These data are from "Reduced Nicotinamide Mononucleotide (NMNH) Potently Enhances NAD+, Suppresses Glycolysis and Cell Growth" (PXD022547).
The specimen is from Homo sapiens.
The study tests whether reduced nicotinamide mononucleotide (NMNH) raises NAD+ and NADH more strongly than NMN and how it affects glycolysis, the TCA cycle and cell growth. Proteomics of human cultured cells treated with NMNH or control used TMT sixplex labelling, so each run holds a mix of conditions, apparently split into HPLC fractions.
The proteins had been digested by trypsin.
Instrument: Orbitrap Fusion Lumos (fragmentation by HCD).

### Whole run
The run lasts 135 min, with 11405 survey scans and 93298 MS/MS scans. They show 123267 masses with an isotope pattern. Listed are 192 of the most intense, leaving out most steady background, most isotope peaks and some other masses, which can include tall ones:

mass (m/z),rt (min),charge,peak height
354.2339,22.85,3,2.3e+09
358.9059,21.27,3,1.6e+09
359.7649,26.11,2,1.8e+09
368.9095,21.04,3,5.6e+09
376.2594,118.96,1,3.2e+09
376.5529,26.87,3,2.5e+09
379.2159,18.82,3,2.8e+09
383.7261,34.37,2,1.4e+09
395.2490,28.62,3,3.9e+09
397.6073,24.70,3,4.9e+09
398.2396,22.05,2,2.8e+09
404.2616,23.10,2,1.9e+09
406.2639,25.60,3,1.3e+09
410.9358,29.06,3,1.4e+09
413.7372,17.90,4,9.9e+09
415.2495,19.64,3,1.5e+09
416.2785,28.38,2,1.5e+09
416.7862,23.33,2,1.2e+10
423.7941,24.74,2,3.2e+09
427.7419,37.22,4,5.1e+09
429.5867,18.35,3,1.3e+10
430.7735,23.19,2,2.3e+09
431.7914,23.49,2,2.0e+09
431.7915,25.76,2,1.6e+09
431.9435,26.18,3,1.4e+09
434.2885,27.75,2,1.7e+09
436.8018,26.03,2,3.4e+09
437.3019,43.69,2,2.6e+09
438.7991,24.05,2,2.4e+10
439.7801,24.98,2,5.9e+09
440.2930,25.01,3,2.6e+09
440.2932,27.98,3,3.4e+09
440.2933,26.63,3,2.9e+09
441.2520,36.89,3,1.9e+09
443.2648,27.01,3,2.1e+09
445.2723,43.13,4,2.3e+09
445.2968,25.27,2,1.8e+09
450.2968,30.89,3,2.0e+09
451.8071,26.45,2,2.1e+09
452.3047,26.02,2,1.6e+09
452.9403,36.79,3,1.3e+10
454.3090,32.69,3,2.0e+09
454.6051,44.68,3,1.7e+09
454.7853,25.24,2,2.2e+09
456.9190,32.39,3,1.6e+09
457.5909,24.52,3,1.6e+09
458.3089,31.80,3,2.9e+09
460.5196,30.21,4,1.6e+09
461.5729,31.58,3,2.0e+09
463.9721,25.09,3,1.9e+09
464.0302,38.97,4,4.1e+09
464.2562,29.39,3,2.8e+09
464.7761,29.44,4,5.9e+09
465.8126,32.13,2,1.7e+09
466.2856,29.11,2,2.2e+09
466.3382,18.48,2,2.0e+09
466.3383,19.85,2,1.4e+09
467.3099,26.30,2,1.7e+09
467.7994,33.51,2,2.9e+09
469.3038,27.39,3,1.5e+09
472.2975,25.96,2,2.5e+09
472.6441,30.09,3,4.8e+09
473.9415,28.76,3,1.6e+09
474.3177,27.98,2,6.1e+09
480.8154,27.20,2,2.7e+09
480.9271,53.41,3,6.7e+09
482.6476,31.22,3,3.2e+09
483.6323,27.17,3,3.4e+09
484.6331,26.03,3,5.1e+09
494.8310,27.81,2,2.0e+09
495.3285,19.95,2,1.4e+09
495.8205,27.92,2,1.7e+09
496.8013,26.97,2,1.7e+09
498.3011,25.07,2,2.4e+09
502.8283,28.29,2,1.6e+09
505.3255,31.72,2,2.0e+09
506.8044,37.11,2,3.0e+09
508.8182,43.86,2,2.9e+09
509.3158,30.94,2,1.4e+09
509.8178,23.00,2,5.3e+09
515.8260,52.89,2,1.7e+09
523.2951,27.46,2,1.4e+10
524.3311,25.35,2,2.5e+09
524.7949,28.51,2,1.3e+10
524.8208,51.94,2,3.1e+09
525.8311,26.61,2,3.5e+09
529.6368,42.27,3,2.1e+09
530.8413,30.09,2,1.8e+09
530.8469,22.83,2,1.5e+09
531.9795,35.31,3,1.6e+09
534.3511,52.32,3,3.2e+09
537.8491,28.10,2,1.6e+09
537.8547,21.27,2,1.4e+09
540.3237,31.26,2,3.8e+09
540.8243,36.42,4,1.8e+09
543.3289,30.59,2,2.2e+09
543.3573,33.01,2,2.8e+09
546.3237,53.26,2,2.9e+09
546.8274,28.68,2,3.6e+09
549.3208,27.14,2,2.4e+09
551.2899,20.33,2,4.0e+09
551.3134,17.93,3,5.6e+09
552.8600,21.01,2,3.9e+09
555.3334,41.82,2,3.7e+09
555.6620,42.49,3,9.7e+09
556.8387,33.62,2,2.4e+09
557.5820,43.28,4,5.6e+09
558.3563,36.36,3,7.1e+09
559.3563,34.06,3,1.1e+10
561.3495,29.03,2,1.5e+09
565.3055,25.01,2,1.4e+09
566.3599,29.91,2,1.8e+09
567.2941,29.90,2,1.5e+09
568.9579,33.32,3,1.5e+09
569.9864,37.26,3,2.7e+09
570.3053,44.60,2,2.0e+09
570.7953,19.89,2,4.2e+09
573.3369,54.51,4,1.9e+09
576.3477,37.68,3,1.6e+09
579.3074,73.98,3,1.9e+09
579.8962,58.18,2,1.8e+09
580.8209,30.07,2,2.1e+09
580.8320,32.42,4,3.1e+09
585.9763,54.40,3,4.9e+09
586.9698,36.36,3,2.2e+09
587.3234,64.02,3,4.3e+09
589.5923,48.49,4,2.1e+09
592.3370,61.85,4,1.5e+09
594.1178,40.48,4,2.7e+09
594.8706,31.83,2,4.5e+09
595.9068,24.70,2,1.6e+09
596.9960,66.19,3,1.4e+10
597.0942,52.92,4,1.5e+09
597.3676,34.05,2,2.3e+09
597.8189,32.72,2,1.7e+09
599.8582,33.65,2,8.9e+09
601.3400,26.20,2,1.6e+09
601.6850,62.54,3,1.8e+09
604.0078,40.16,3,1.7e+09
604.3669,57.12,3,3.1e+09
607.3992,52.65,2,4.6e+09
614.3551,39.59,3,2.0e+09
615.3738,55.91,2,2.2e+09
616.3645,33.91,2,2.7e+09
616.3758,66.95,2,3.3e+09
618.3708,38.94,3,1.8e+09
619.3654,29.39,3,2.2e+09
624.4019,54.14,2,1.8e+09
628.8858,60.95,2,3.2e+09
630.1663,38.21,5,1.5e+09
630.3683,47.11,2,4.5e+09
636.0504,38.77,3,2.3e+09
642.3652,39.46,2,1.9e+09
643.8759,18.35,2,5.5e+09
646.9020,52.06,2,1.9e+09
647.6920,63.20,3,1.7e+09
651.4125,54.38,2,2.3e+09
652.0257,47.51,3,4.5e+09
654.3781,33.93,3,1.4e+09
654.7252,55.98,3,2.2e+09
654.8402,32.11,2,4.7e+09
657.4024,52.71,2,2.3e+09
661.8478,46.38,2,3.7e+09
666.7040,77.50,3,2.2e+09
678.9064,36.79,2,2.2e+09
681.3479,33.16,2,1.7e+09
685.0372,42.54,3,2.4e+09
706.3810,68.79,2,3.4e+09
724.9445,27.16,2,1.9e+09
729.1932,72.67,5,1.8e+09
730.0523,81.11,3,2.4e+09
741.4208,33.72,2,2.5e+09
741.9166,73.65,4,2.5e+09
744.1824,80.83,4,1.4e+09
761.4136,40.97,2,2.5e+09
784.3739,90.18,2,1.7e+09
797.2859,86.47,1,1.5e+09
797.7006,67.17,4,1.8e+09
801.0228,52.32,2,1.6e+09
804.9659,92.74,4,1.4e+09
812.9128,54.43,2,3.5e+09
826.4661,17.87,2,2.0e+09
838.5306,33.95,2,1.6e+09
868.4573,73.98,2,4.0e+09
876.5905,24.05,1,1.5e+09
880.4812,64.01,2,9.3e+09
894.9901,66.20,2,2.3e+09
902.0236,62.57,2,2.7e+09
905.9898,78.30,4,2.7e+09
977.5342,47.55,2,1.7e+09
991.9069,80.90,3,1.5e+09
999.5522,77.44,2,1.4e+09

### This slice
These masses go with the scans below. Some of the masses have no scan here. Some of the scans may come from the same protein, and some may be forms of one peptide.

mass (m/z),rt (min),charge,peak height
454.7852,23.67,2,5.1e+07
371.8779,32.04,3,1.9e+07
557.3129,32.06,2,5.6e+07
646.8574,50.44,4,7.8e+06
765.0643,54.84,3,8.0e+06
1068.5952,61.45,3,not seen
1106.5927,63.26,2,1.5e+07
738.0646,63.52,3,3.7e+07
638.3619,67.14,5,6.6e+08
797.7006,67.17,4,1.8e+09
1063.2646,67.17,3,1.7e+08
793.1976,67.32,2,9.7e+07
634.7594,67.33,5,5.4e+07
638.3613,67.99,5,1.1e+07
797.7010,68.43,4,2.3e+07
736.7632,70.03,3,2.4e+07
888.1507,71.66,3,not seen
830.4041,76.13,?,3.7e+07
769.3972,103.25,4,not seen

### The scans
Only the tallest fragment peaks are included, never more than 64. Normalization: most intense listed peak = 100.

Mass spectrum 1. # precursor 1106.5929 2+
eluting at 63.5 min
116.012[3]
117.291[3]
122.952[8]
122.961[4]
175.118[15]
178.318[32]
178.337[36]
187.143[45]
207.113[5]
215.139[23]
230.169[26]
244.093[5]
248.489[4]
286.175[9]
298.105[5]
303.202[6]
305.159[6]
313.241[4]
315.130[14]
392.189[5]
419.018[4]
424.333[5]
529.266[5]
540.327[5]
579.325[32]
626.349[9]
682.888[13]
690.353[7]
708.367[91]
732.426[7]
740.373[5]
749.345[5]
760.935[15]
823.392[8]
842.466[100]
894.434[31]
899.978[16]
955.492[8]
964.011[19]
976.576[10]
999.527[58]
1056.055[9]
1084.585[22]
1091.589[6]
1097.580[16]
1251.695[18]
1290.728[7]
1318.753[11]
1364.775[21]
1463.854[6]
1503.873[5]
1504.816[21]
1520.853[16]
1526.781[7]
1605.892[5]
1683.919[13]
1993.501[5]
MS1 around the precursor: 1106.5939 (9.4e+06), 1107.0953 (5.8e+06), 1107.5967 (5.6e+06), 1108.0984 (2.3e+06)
Sequence: TIAQDYGVLK(tmt)ADEGISFR
Est. probability: 99%
Other possibilities: none
Peak identities:
y1 175.118
a2 187.143
b2 215.139
whole tag 230.169
int(QD) 244.093
b3 286.175
y2-17 305.159
int(AQD) 315.130
y3-17 392.189
b5 529.266
y5 579.325
y9^2 626.349
y10^2 682.888
y6-18 690.353
y6 708.367
y11^2 732.426
b7 749.345
y12^2 760.935
y7 823.392
y13^2 842.466
y8 894.434
y14^2 899.978
y15-17^2 955.492
y15^2 964.011
y16^2 999.527
y17^2 1056.055
parent-18^2 1097.580
y9 1251.695
b10 1318.753
y10 1364.775
y11 1463.854
b12 1504.816
y12 1520.853
y13 1683.919

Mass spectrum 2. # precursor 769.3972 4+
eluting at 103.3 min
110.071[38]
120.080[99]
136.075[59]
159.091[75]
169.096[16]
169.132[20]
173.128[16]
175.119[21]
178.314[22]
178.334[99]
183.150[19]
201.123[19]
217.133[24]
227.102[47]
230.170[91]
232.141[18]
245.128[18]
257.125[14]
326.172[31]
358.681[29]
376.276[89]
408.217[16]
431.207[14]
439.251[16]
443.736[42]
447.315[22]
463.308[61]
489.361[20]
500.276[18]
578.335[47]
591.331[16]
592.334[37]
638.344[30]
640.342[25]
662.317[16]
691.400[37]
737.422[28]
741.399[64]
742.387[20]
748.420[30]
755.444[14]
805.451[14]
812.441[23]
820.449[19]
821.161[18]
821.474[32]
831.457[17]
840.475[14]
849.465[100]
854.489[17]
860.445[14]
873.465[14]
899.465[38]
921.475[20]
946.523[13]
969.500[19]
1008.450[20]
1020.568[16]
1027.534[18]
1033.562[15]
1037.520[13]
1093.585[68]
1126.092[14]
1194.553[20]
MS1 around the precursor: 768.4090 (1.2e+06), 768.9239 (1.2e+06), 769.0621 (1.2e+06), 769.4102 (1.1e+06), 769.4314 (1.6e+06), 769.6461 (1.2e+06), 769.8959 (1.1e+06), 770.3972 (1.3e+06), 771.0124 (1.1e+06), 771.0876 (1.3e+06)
Sequence: (tmt)-NTFVGTPFWMAPEVIQQSAYDSK(tmt)
Est. probability: 99%
Other possibilities: none
Peak identities:
immonium F 120.080
immonium Y 136.075
immonium W 159.091
int(AP) 169.096
int(PF-28) 217.133
int(PE) 227.102
whole tag 230.170
int(PF) 245.128
int(QQ) 257.125
int(PEV) 326.172
y1 376.276
int(PFW) 431.207
y2 463.308
y3 578.335
b3 592.334
b4 691.400
y4 741.399
b5 748.420
y5 812.441
a6 821.474
b6-18 831.457
b6 849.465
y6 899.465
b7 946.523
y7 1027.534
b8 1093.585

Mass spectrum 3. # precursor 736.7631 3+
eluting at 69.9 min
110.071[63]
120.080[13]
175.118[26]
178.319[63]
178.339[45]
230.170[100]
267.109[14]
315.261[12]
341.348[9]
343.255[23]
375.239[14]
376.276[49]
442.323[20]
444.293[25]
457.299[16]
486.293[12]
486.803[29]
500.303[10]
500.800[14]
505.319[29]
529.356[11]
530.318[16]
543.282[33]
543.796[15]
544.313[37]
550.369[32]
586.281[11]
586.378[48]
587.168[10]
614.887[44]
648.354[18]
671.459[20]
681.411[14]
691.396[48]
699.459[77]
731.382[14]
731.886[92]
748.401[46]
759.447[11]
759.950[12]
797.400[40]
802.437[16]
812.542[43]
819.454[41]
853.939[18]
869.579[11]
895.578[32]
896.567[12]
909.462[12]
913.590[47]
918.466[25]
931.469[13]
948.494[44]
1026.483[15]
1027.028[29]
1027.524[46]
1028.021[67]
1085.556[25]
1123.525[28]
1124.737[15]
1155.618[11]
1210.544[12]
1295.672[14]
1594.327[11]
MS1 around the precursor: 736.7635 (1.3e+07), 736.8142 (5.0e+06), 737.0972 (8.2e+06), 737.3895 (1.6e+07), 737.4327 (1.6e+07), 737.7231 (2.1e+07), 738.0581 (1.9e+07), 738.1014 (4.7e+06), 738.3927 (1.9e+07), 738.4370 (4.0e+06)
Sequence: (tmt)-IVSGIITPIHEQWEK(tmt)
Est. probability: 99%
Other possibilities: none
Peak identities:
immonium H 110.071
whole tag 230.170
a1 315.261
b1 343.255
y1 376.276
b2 442.323
y2 505.319
b3 529.356
y6^2 543.282
b4 586.378
y8^2 648.354
a5 671.459
y3 691.396
b5 699.459
b12^2 759.447
b12^2 M+1 759.950
y4-17 802.437
b6 812.542
y4 819.454
b7-18 895.578
b7 913.590
y5-17 931.469
y5 948.494
y6 1085.556
y8 1295.672

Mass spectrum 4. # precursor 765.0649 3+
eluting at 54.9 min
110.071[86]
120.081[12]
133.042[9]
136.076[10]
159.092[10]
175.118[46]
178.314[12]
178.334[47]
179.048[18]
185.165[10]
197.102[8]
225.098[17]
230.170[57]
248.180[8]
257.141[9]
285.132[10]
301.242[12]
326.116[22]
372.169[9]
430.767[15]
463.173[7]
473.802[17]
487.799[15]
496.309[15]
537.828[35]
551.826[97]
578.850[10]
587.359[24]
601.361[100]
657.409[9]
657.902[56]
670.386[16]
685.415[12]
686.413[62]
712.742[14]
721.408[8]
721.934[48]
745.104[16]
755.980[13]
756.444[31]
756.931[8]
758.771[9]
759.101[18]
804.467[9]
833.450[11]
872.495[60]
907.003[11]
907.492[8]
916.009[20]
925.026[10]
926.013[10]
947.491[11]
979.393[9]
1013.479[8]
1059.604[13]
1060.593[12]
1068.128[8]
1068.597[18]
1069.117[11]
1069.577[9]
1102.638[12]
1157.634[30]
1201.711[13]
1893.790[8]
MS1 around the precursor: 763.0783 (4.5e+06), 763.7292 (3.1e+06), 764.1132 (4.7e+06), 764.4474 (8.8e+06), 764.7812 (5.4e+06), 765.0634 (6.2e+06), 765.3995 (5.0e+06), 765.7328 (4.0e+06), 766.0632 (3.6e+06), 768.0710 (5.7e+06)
Sequence: (tmt)-K(tmt)LNC(cam)QVIGASVDSHFC(cam)
Est. probability: 99%
Other possibilities: none
Peak identities:
immonium H 110.071
immonium F 120.081
immonium C(cam) 133.042
y1 179.048
int(SH-28) 197.102
int(SH) 225.098
whole tag 230.170
int(HF-28) 257.141
int(HF) 285.132
y2 326.116
int(SHF) 372.169
y3 463.173
b4^2 487.799
b5^2 551.826
b6^2 601.361
b7^2 657.902
b8^2 686.413
b9^2 721.934
b10-18^2 756.444
b10-17^2 756.931
b12^2 872.495
b13-18^2 907.003
b13-17^2 907.492
b13^2 916.009
y9 979.393
b5 1102.638
b6 1201.711

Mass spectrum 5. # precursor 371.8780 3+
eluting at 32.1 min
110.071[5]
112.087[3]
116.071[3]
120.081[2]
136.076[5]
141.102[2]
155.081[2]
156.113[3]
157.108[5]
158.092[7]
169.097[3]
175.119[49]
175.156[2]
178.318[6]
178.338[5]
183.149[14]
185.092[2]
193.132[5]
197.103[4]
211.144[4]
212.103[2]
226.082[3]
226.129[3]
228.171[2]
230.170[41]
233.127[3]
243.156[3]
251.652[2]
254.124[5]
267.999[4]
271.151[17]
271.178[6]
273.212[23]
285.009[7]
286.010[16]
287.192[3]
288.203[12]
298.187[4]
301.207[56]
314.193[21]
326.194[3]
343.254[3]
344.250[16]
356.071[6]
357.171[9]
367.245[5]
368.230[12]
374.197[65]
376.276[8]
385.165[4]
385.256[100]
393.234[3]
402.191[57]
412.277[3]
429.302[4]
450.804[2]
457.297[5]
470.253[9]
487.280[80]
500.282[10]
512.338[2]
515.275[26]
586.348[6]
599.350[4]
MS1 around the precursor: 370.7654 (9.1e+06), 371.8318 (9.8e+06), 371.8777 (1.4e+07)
Sequence: RGGMIVDPLR
Est. probability: 99%
Other possibilities: none
Peak identities:
immonium R-17 112.087
y1-18 157.108
y1-17 158.092
y1 175.119
int(PL-28) 183.149
y3^2 193.132
b2-17 197.103
int(PL) 211.144
a3 243.156
b3-17 254.124
b3 271.151
y2-17 271.178
y2 288.203
y3-18 367.245
y3-17 368.230
a4 374.197
b4-17 385.165
y3 385.256
b4 402.191
b9^2 470.253
a5 487.280
y4 500.282
b5 515.275
y5 599.350

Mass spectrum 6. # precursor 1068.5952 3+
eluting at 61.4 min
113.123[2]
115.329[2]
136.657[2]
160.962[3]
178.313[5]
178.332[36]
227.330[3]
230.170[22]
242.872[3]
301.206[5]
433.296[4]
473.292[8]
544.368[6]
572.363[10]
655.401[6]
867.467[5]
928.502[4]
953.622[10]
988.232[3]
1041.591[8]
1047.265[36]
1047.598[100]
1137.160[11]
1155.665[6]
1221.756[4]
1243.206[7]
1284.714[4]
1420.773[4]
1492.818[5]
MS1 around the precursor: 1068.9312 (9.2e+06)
Sequence: (tmt)-ATAVM(ox)PDGQFK(tmt)DISLSDYK(tmt)GK(tmt)
Est. probability: 90%
Other possibilities: none
Peak identities:
whole tag 230.170
b1 301.206
y2 433.296
b3 473.292
a4 544.368
b4 572.363
b5-64 655.401
y4 953.622
parent-64^3 1047.265
parent-64^3 M+1 1047.598
y14^2 1137.160
y6 1155.665
y16^2 1243.206

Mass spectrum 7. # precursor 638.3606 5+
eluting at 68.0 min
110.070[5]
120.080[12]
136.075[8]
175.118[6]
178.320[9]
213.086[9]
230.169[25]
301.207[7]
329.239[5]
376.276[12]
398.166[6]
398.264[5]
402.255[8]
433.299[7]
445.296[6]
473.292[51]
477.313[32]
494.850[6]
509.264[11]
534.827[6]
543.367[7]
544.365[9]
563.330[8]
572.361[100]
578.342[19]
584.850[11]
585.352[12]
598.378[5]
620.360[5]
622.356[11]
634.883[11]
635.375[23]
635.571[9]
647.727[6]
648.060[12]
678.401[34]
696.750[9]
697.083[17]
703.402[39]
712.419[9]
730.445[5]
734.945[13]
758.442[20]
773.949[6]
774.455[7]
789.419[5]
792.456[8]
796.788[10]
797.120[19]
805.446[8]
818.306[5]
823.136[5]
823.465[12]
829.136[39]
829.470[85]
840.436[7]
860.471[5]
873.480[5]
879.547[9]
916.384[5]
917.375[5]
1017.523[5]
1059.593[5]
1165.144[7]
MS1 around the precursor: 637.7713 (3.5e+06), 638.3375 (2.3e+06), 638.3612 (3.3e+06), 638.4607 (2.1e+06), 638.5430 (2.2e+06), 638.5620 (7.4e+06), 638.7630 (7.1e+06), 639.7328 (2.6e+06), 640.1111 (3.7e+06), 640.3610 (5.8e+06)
Against scan 6, the neutral mass is about 16.00 Da lighter. The peaks in common include scan 6's b1, b3, b4 and y2.
Sequence: (tmt)-ATAVMPDGQFK(tmt)DISLSDYK(tmt)GK(tmt)
Est. probability: 99%
Other possibilities: none
Peak identities:
immonium F 120.080
immonium Y 136.075
int(PD) 213.086
whole tag 230.169
b1 301.207
y1 376.276
int(PDGQ) 398.166
b2 402.255
y2 433.299
a3 445.296
b3 473.292
y4^2 477.313
y5^2 534.827
a4 544.365
b4 572.361
y6^2 578.342
int(FK(tmt)D) 620.360
y7^2 634.883
y11^3 647.727
y11^3 M+1 648.060
y8^2 678.401
y12^3 696.750
y12^3 M+1 697.083
b5 703.402
y9^2 734.945
y14^3 758.442
y10^2 792.456
y15^3 796.788
y15^3 M+1 797.120
y16^3 829.136
y16^3 M+1 829.470

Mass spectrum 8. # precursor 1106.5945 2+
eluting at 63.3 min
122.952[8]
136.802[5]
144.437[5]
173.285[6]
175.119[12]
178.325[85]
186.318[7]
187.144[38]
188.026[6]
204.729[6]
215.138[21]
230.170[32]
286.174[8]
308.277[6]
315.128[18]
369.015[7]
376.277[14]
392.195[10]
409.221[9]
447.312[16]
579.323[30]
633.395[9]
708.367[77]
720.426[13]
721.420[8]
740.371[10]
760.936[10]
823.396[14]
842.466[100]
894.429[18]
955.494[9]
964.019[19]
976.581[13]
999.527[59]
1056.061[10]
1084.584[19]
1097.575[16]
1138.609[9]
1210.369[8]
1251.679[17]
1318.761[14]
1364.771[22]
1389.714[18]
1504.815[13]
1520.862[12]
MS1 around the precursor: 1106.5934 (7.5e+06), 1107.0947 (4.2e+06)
Same precursor as scan 1 and at about the same time. Shared peaks include scan 1's y9, y10, y12, y12^2, y13^2, y15^2, y16^2 and y17^2.
Sequence: TIAQDYGVLK(tmt)ADEGISFR
Est. probability: 99%
Other possibilities: none
Peak identities:
y1 175.119
a2 187.144
b2 215.138
whole tag 230.170
b3 286.174
int(AQD) 315.128
y3-17 392.195
y3 409.221
y5 579.323
y6 708.367
y12^2 760.936
y7 823.396
y13^2 842.466
y8 894.429
y15-17^2 955.494
y15^2 964.019
y16^2 999.527
y17^2 1056.061
parent-18^2 1097.575
y9 1251.679
b10 1318.761
y10 1364.771
b12 1504.815
y12 1520.862

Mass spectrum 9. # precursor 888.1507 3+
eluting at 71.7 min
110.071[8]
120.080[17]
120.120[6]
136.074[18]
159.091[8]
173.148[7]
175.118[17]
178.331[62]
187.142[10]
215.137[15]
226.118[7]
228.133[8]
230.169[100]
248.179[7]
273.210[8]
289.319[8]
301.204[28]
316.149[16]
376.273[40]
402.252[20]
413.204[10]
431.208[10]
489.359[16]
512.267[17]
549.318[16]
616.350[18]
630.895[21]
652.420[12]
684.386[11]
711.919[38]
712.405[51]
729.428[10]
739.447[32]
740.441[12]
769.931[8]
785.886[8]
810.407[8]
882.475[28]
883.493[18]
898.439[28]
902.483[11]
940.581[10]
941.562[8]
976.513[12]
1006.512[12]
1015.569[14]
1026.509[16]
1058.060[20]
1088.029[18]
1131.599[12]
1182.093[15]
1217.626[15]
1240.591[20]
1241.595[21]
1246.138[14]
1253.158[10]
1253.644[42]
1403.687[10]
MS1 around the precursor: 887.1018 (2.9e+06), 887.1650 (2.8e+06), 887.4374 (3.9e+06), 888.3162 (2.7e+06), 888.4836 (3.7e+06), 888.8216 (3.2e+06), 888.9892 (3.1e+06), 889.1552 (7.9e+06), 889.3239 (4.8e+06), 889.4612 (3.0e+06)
Sequence: (tmt)-ATFYGEQVDYYK(tmt)SYIK(tmt)
Est. probability: 99%
Other possibilities: none
Peak identities:
immonium F 120.080
immonium Y 136.074
whole tag 230.169
a1 273.210
b1 301.204
y1 376.273
b2 402.252
y2 489.359
b3 549.318
y3 652.420
int(YYK(tmt)) 684.386
y7^2 711.919
y4 739.447
parent-17^3 882.475
b6 898.439
b7 1026.509
b9 1240.591
b9 M+1 1241.595
b10 1403.687

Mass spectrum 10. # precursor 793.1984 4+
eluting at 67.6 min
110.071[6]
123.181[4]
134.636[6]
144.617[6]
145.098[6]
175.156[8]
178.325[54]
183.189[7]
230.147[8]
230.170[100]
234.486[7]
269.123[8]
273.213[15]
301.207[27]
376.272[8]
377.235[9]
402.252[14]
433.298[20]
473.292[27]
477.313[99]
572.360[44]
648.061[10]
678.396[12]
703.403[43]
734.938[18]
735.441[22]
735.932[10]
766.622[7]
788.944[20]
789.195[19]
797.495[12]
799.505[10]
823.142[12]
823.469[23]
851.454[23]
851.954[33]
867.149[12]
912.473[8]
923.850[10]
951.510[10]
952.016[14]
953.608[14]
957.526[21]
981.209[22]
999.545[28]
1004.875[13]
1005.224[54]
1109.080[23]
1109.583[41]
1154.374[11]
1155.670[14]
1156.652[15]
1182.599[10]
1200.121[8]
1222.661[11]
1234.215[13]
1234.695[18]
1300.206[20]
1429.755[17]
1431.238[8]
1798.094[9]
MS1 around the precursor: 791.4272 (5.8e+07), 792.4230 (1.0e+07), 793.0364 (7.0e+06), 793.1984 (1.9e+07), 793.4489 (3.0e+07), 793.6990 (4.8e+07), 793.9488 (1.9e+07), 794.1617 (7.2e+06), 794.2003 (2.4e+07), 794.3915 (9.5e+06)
Sequence: (tmt)-ATAVMPDGQFK(tmt)D(-h2o)ISLSDYK(tmt)GK(tmt)
Est. probability: 45%
Other possibilities: (tmt)-ATAVMPD(-h2o)GQFK(tmt)DISLSDYK(tmt)GK(tmt) (prob. 40%)
These differ only in where the modification sits.
Peak identities under the best match:
whole tag 230.170
a1 273.213
b1 301.207
y1 376.272
b2 402.252
y2 433.298
b3 473.292
y4^2 477.313
b4 572.360
y8^2 678.396
b5 703.403
y9^2 734.938
y9^2 M+1 735.441
parent-17^4 788.944
parent-17^4 M+1 789.195
y16^3 823.142
y16^3 M+1 823.469
b12^2 851.454
b12^2 M+1 851.954
b14^2 951.510
b14^2 M+1 952.016
y4 953.608
b15-17^2 999.545
b17^2 1109.080
b17^2 M+1 1109.583
y6 1155.670
y16^2 1234.215

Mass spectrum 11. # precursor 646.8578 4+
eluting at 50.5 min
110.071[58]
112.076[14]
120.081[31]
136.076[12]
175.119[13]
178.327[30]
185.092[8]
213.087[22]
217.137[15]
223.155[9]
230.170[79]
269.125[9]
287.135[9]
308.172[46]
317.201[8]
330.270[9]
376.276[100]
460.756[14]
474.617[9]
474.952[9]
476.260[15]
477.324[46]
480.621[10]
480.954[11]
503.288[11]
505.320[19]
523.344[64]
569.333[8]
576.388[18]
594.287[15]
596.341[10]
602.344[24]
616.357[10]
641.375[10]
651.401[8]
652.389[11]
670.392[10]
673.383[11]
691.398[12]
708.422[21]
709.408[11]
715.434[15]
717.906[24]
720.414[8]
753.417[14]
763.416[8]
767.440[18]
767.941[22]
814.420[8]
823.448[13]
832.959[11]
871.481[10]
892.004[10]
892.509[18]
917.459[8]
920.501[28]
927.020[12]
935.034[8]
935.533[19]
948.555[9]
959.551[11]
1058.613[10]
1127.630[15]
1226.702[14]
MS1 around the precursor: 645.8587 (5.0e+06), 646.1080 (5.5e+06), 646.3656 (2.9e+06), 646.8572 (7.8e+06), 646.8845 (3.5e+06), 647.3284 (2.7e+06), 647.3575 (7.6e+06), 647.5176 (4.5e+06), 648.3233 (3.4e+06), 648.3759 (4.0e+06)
Sequence: IGHPAPNFK(tmt)ATAVMPDGQFK(tmt)
Est. probability: 99%
Other possibilities: none
Peak identities:
immonium H 110.071
immonium F 120.081
int(PD-28) 185.092
int(PD) 213.087
whole tag 230.170
b3 308.172
y1 376.276
y6^2 460.756
b5 476.260
y2 523.344
b9^2 596.341
y3 651.401
b11-18^2 673.383
y4-17 691.398
y4 708.422
b12^2 717.906
b13^2 767.440
b13^2 M+1 767.941
y5 823.448
b14^2 832.959
y6 920.501

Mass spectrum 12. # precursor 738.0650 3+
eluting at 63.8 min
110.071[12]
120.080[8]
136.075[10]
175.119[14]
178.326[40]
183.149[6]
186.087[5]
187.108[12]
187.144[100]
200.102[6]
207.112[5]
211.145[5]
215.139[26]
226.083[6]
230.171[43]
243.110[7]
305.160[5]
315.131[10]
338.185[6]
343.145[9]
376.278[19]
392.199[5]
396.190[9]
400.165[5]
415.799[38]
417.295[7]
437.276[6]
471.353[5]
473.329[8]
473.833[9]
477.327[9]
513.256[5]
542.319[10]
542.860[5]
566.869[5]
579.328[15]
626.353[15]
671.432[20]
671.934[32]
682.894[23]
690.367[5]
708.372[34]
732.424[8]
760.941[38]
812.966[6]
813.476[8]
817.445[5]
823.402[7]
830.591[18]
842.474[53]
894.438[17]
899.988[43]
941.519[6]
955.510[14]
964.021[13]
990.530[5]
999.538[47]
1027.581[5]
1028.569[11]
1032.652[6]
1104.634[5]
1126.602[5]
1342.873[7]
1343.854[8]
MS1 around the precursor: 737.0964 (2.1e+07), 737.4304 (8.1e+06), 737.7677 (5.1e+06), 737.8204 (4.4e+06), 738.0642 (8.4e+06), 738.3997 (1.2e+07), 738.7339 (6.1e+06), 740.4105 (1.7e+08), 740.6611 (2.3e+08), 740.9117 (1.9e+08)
Same neutral mass as scan 8, in a different charge state and at about the same time. Shared peaks include scan 8's y5, y6, y7, y8, y12^2, y13^2, y15^2 and y16^2.
Sequence: TIAQDYGVLK(tmt)ADEGISFR
Est. probability: 99%
Other possibilities: none
Peak identities:
immonium F 120.080
immonium Y 136.075
y1 175.119
a2 187.144
b2 215.139
whole tag 230.171
y2-17 305.160
int(AQD) 315.131
y3-17 392.199
int(LK(tmt)) 471.353
y5 579.328
y9^2 626.353
y10^2 682.894
y6-18 690.367
y6 708.372
y11^2 732.424
y12^2 760.941
b13^2 817.445
y7 823.402
y13^2 842.474
y8 894.438
y14^2 899.988
y15-17^2 955.510
y15^2 964.021
y16-18^2 990.530
y16^2 999.538

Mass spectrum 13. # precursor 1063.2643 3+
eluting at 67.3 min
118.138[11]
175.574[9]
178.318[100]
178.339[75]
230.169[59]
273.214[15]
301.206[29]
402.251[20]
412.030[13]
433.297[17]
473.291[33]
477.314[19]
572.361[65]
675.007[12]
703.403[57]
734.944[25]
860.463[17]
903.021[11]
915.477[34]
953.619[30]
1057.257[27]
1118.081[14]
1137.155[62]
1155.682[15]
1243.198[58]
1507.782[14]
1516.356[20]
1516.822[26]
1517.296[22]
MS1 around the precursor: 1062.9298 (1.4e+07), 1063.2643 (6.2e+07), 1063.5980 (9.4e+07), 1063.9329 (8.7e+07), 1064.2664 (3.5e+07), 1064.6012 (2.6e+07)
Same neutral mass as scan 7, at another charge. Shared peaks include that scan's b1, b2, b3, b4, b5, y2, y4^2 and y9^2.
Sequence: (tmt)-ATAVMPDGQFK(tmt)DISLSDYK(tmt)GK(tmt)
Est. probability: 99%
Other possibilities: none
Peak identities:
whole tag 230.169
a1 273.214
b1 301.206
b2 402.251
y2 433.297
b3 473.291
y4^2 477.314
b4 572.361
b5 703.403
y9^2 734.944
b12^2 860.463
b7 915.477
y4 953.619
parent-18^3 1057.257
b17^2 1118.081
y14^2 1137.155
y6 1155.682
y16^2 1243.198

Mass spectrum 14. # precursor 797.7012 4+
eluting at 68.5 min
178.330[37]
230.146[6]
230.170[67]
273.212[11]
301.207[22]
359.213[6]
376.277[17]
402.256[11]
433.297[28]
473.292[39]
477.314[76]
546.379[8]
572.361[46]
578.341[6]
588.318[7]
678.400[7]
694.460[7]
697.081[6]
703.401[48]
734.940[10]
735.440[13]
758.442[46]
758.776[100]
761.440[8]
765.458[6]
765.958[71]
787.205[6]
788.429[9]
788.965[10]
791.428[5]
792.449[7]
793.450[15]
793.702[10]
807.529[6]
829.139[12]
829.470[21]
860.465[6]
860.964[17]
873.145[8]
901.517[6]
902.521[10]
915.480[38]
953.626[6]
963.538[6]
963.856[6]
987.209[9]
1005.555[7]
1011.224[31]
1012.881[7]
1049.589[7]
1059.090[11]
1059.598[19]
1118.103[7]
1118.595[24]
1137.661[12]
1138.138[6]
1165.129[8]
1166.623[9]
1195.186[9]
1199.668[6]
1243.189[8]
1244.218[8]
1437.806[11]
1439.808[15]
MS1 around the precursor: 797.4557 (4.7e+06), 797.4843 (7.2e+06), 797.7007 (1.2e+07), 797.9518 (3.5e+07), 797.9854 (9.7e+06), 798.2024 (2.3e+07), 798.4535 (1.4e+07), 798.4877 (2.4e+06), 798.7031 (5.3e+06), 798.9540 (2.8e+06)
Same neutral mass as scan 13, at another charge. The peaks in common include scan 13's b7, b12^2, b17^2, y2, y4, y4^2, y9^2 and y16^2.
Sequence: (tmt)-ATAVMPDGQFK(tmt)DISLSDYK(tmt)GK(tmt)
Est. probability: 99%
Other possibilities: none
Peak identities:
whole tag 230.170
a1 273.212
b1 301.207
y1 376.277
b2 402.256
y2 433.297
b3 473.292
y4^2 477.314
b4 572.361
y6^2 578.341
y8^2 678.400
b5 703.401
y9^2 734.940
y9^2 M+1 735.440
y14^3 758.442
y14^3 M+1 758.776
y10^2 792.449
parent-17^4 793.450
parent-17^4 M+1 793.702
y16^3 829.139
y16^3 M+1 829.470
b12^2 860.465
b7 915.480
y4 953.626
b17^2 1118.103
y6-18 1137.661
y16^2 1243.189

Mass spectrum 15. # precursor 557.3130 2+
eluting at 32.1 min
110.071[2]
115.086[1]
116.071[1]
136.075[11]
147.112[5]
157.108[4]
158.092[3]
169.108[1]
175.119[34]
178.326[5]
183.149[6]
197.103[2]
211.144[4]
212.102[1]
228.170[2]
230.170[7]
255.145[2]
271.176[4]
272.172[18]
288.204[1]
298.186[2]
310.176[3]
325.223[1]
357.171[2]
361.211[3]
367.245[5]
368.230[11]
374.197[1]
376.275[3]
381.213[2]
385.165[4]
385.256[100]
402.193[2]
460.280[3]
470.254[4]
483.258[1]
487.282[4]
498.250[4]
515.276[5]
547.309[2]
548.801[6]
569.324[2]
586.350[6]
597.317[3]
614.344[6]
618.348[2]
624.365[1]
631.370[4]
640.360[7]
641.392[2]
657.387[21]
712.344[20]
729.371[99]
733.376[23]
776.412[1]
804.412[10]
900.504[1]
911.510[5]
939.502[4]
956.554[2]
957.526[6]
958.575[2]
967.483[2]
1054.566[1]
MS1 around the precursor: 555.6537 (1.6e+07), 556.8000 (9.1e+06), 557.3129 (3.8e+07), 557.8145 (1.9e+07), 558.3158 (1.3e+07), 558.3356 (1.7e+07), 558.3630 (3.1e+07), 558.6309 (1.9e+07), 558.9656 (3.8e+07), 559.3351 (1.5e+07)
The same neutral mass as scan 5, in a different charge state and at about the same time. The peaks in common include that scan's b4, b5, b9^2, y1, y2 and y3.
Sequence: RGGMIVDPLR
Est. probability: 99%
Other possibilities: none
Peak identities:
y1-18 157.108
y1-17 158.092
y1 175.119
int(PL-28) 183.149
b2-17 197.103
int(PL) 211.144
y2-17 271.176
y2 288.204
y3-18 367.245
y3-17 368.230
a4 374.197
b4-17 385.165
y3 385.256
b4 402.193
b9^2 470.254
y4-17 483.258
a5 487.282
b5-17 498.250
b5 515.276
parent-17^2 548.801
a6 586.350
b6-17 597.317
b6 614.344
b7-17 712.344
b7 729.371
y8 900.504
a9 911.510
b9 939.502
y9 957.526

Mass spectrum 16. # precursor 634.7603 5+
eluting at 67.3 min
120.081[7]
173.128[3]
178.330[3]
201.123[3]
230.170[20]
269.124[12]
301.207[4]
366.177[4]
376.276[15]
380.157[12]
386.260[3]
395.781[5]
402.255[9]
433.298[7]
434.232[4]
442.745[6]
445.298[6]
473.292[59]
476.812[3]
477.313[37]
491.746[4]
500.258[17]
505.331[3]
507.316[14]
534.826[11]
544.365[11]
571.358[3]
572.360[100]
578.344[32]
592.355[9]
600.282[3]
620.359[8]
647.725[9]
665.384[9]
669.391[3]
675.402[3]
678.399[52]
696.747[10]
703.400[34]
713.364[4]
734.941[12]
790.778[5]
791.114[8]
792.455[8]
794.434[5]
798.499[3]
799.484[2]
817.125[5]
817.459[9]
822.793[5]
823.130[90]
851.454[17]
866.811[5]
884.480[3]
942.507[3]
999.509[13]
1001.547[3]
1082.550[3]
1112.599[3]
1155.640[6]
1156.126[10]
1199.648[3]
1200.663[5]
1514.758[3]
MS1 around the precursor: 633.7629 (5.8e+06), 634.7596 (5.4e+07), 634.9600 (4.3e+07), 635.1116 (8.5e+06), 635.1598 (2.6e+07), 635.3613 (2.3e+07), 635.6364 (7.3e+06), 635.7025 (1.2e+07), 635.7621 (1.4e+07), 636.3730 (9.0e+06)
Compared with scan 7, this peptide measures about 18.00 Da lighter. Shared peaks include scan 7's y4^2, y5^2, y6^2, y8^2, y9^2, y10^2, y11^3 and y12^3. Shifted by that mass, divided by the ion's charge: scan 7's y15^3 to 790.778, y16^3 to 823.130.
Sequence: (tmt)-ATAVMPD(-h2o)GQFK(tmt)DISLSDYK(tmt)GK(tmt)
Est. probability: 80%
Other possibilities: none
Peak identities:
immonium F 120.081
int(IS-28) 173.128
int(IS) 201.123
whole tag 230.170
b1 301.207
y1 376.276
int(PD(-h2o)GQ) 380.157
y3^2 395.781
b2 402.255
y2 433.298
a3 445.298
b3 473.292
y4^2 477.313
int(FK(tmt)) 505.331
y5^2 534.826
a4 544.365
b4 572.360
y6^2 578.344
int(FK(tmt)D) 620.359
y11^3 647.725
y8-18^2 669.391
a5 675.402
y8^2 678.399
y12^3 696.747
b5 703.400
y9^2 734.941
y15^3 790.778
y15^3 M+1 791.114
y10^2 792.455
y16^3 823.130
b12^2 851.454
y17^3 866.811
int(PD(-h2o)GQFK(tmt)) 884.480
b14-18^2 942.507
b9 1082.550

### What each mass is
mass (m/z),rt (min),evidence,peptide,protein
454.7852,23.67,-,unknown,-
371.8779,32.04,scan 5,RGGMIVDPLR,PSMF1
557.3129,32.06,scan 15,RGGMIVDPLR,PSMF1
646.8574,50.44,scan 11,IGHPAPNFK(tmt)ATAVMPDGQFK(tmt),PRDX1
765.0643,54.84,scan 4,(tmt)-K(tmt)LNC(cam)QVIGASVDSHFC(cam),PRDX1
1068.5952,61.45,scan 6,(tmt)-ATAVM(ox)PDGQFK(tmt)DISLSDYK(tmt)GK(tmt),PRDX1
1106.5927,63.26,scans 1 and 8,TIAQDYGVLK(tmt)ADEGISFR,PRDX1
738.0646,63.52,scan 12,TIAQDYGVLK(tmt)ADEGISFR,PRDX1
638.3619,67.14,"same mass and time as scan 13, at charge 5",(tmt)-ATAVMPDGQFK(tmt)DISLSDYK(tmt)GK(tmt),PRDX1
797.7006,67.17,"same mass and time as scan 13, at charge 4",(tmt)-ATAVMPDGQFK(tmt)DISLSDYK(tmt)GK(tmt),PRDX1
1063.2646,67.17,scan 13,(tmt)-ATAVMPDGQFK(tmt)DISLSDYK(tmt)GK(tmt),PRDX1
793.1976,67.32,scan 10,(tmt)-ATAVMPDGQFK(tmt)D(-h2o)ISLSDYK(tmt)GK(tmt) (site uncertain),PRDX1
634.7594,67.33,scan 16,(tmt)-ATAVMPD(-h2o)GQFK(tmt)DISLSDYK(tmt)GK(tmt) (uncertain),"PRDX1, if the peptide is right"
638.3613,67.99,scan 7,(tmt)-ATAVMPDGQFK(tmt)DISLSDYK(tmt)GK(tmt),PRDX1
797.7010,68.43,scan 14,(tmt)-ATAVMPDGQFK(tmt)DISLSDYK(tmt)GK(tmt),PRDX1
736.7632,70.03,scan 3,(tmt)-IVSGIITPIHEQWEK(tmt),PSMF1
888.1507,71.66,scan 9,(tmt)-ATFYGEQVDYYK(tmt)SYIK(tmt),IQGAP1
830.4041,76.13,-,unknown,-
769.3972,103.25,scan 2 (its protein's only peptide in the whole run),(tmt)-NTFVGTPFWMAPEVIQQSAYDSK(tmt),STK26 (rests on one peptide)

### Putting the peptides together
- Scans 1, 4, 6, 7, 8, 10, 11, 12, 13 and 14: 4 peptides of Peroxiredoxin-1 (PRDX1, Q06830). These scans cover residues 8-37, 68-83 and 111-128 of its 199 residues. Scan 16 may belong here too.
- Scans 3, 5 and 15: 2 peptides of Proteasome inhibitor PI31 subunit (PSMF1, Q92530). These scans cover residues 134-148 and 205-214 of its 271 residues.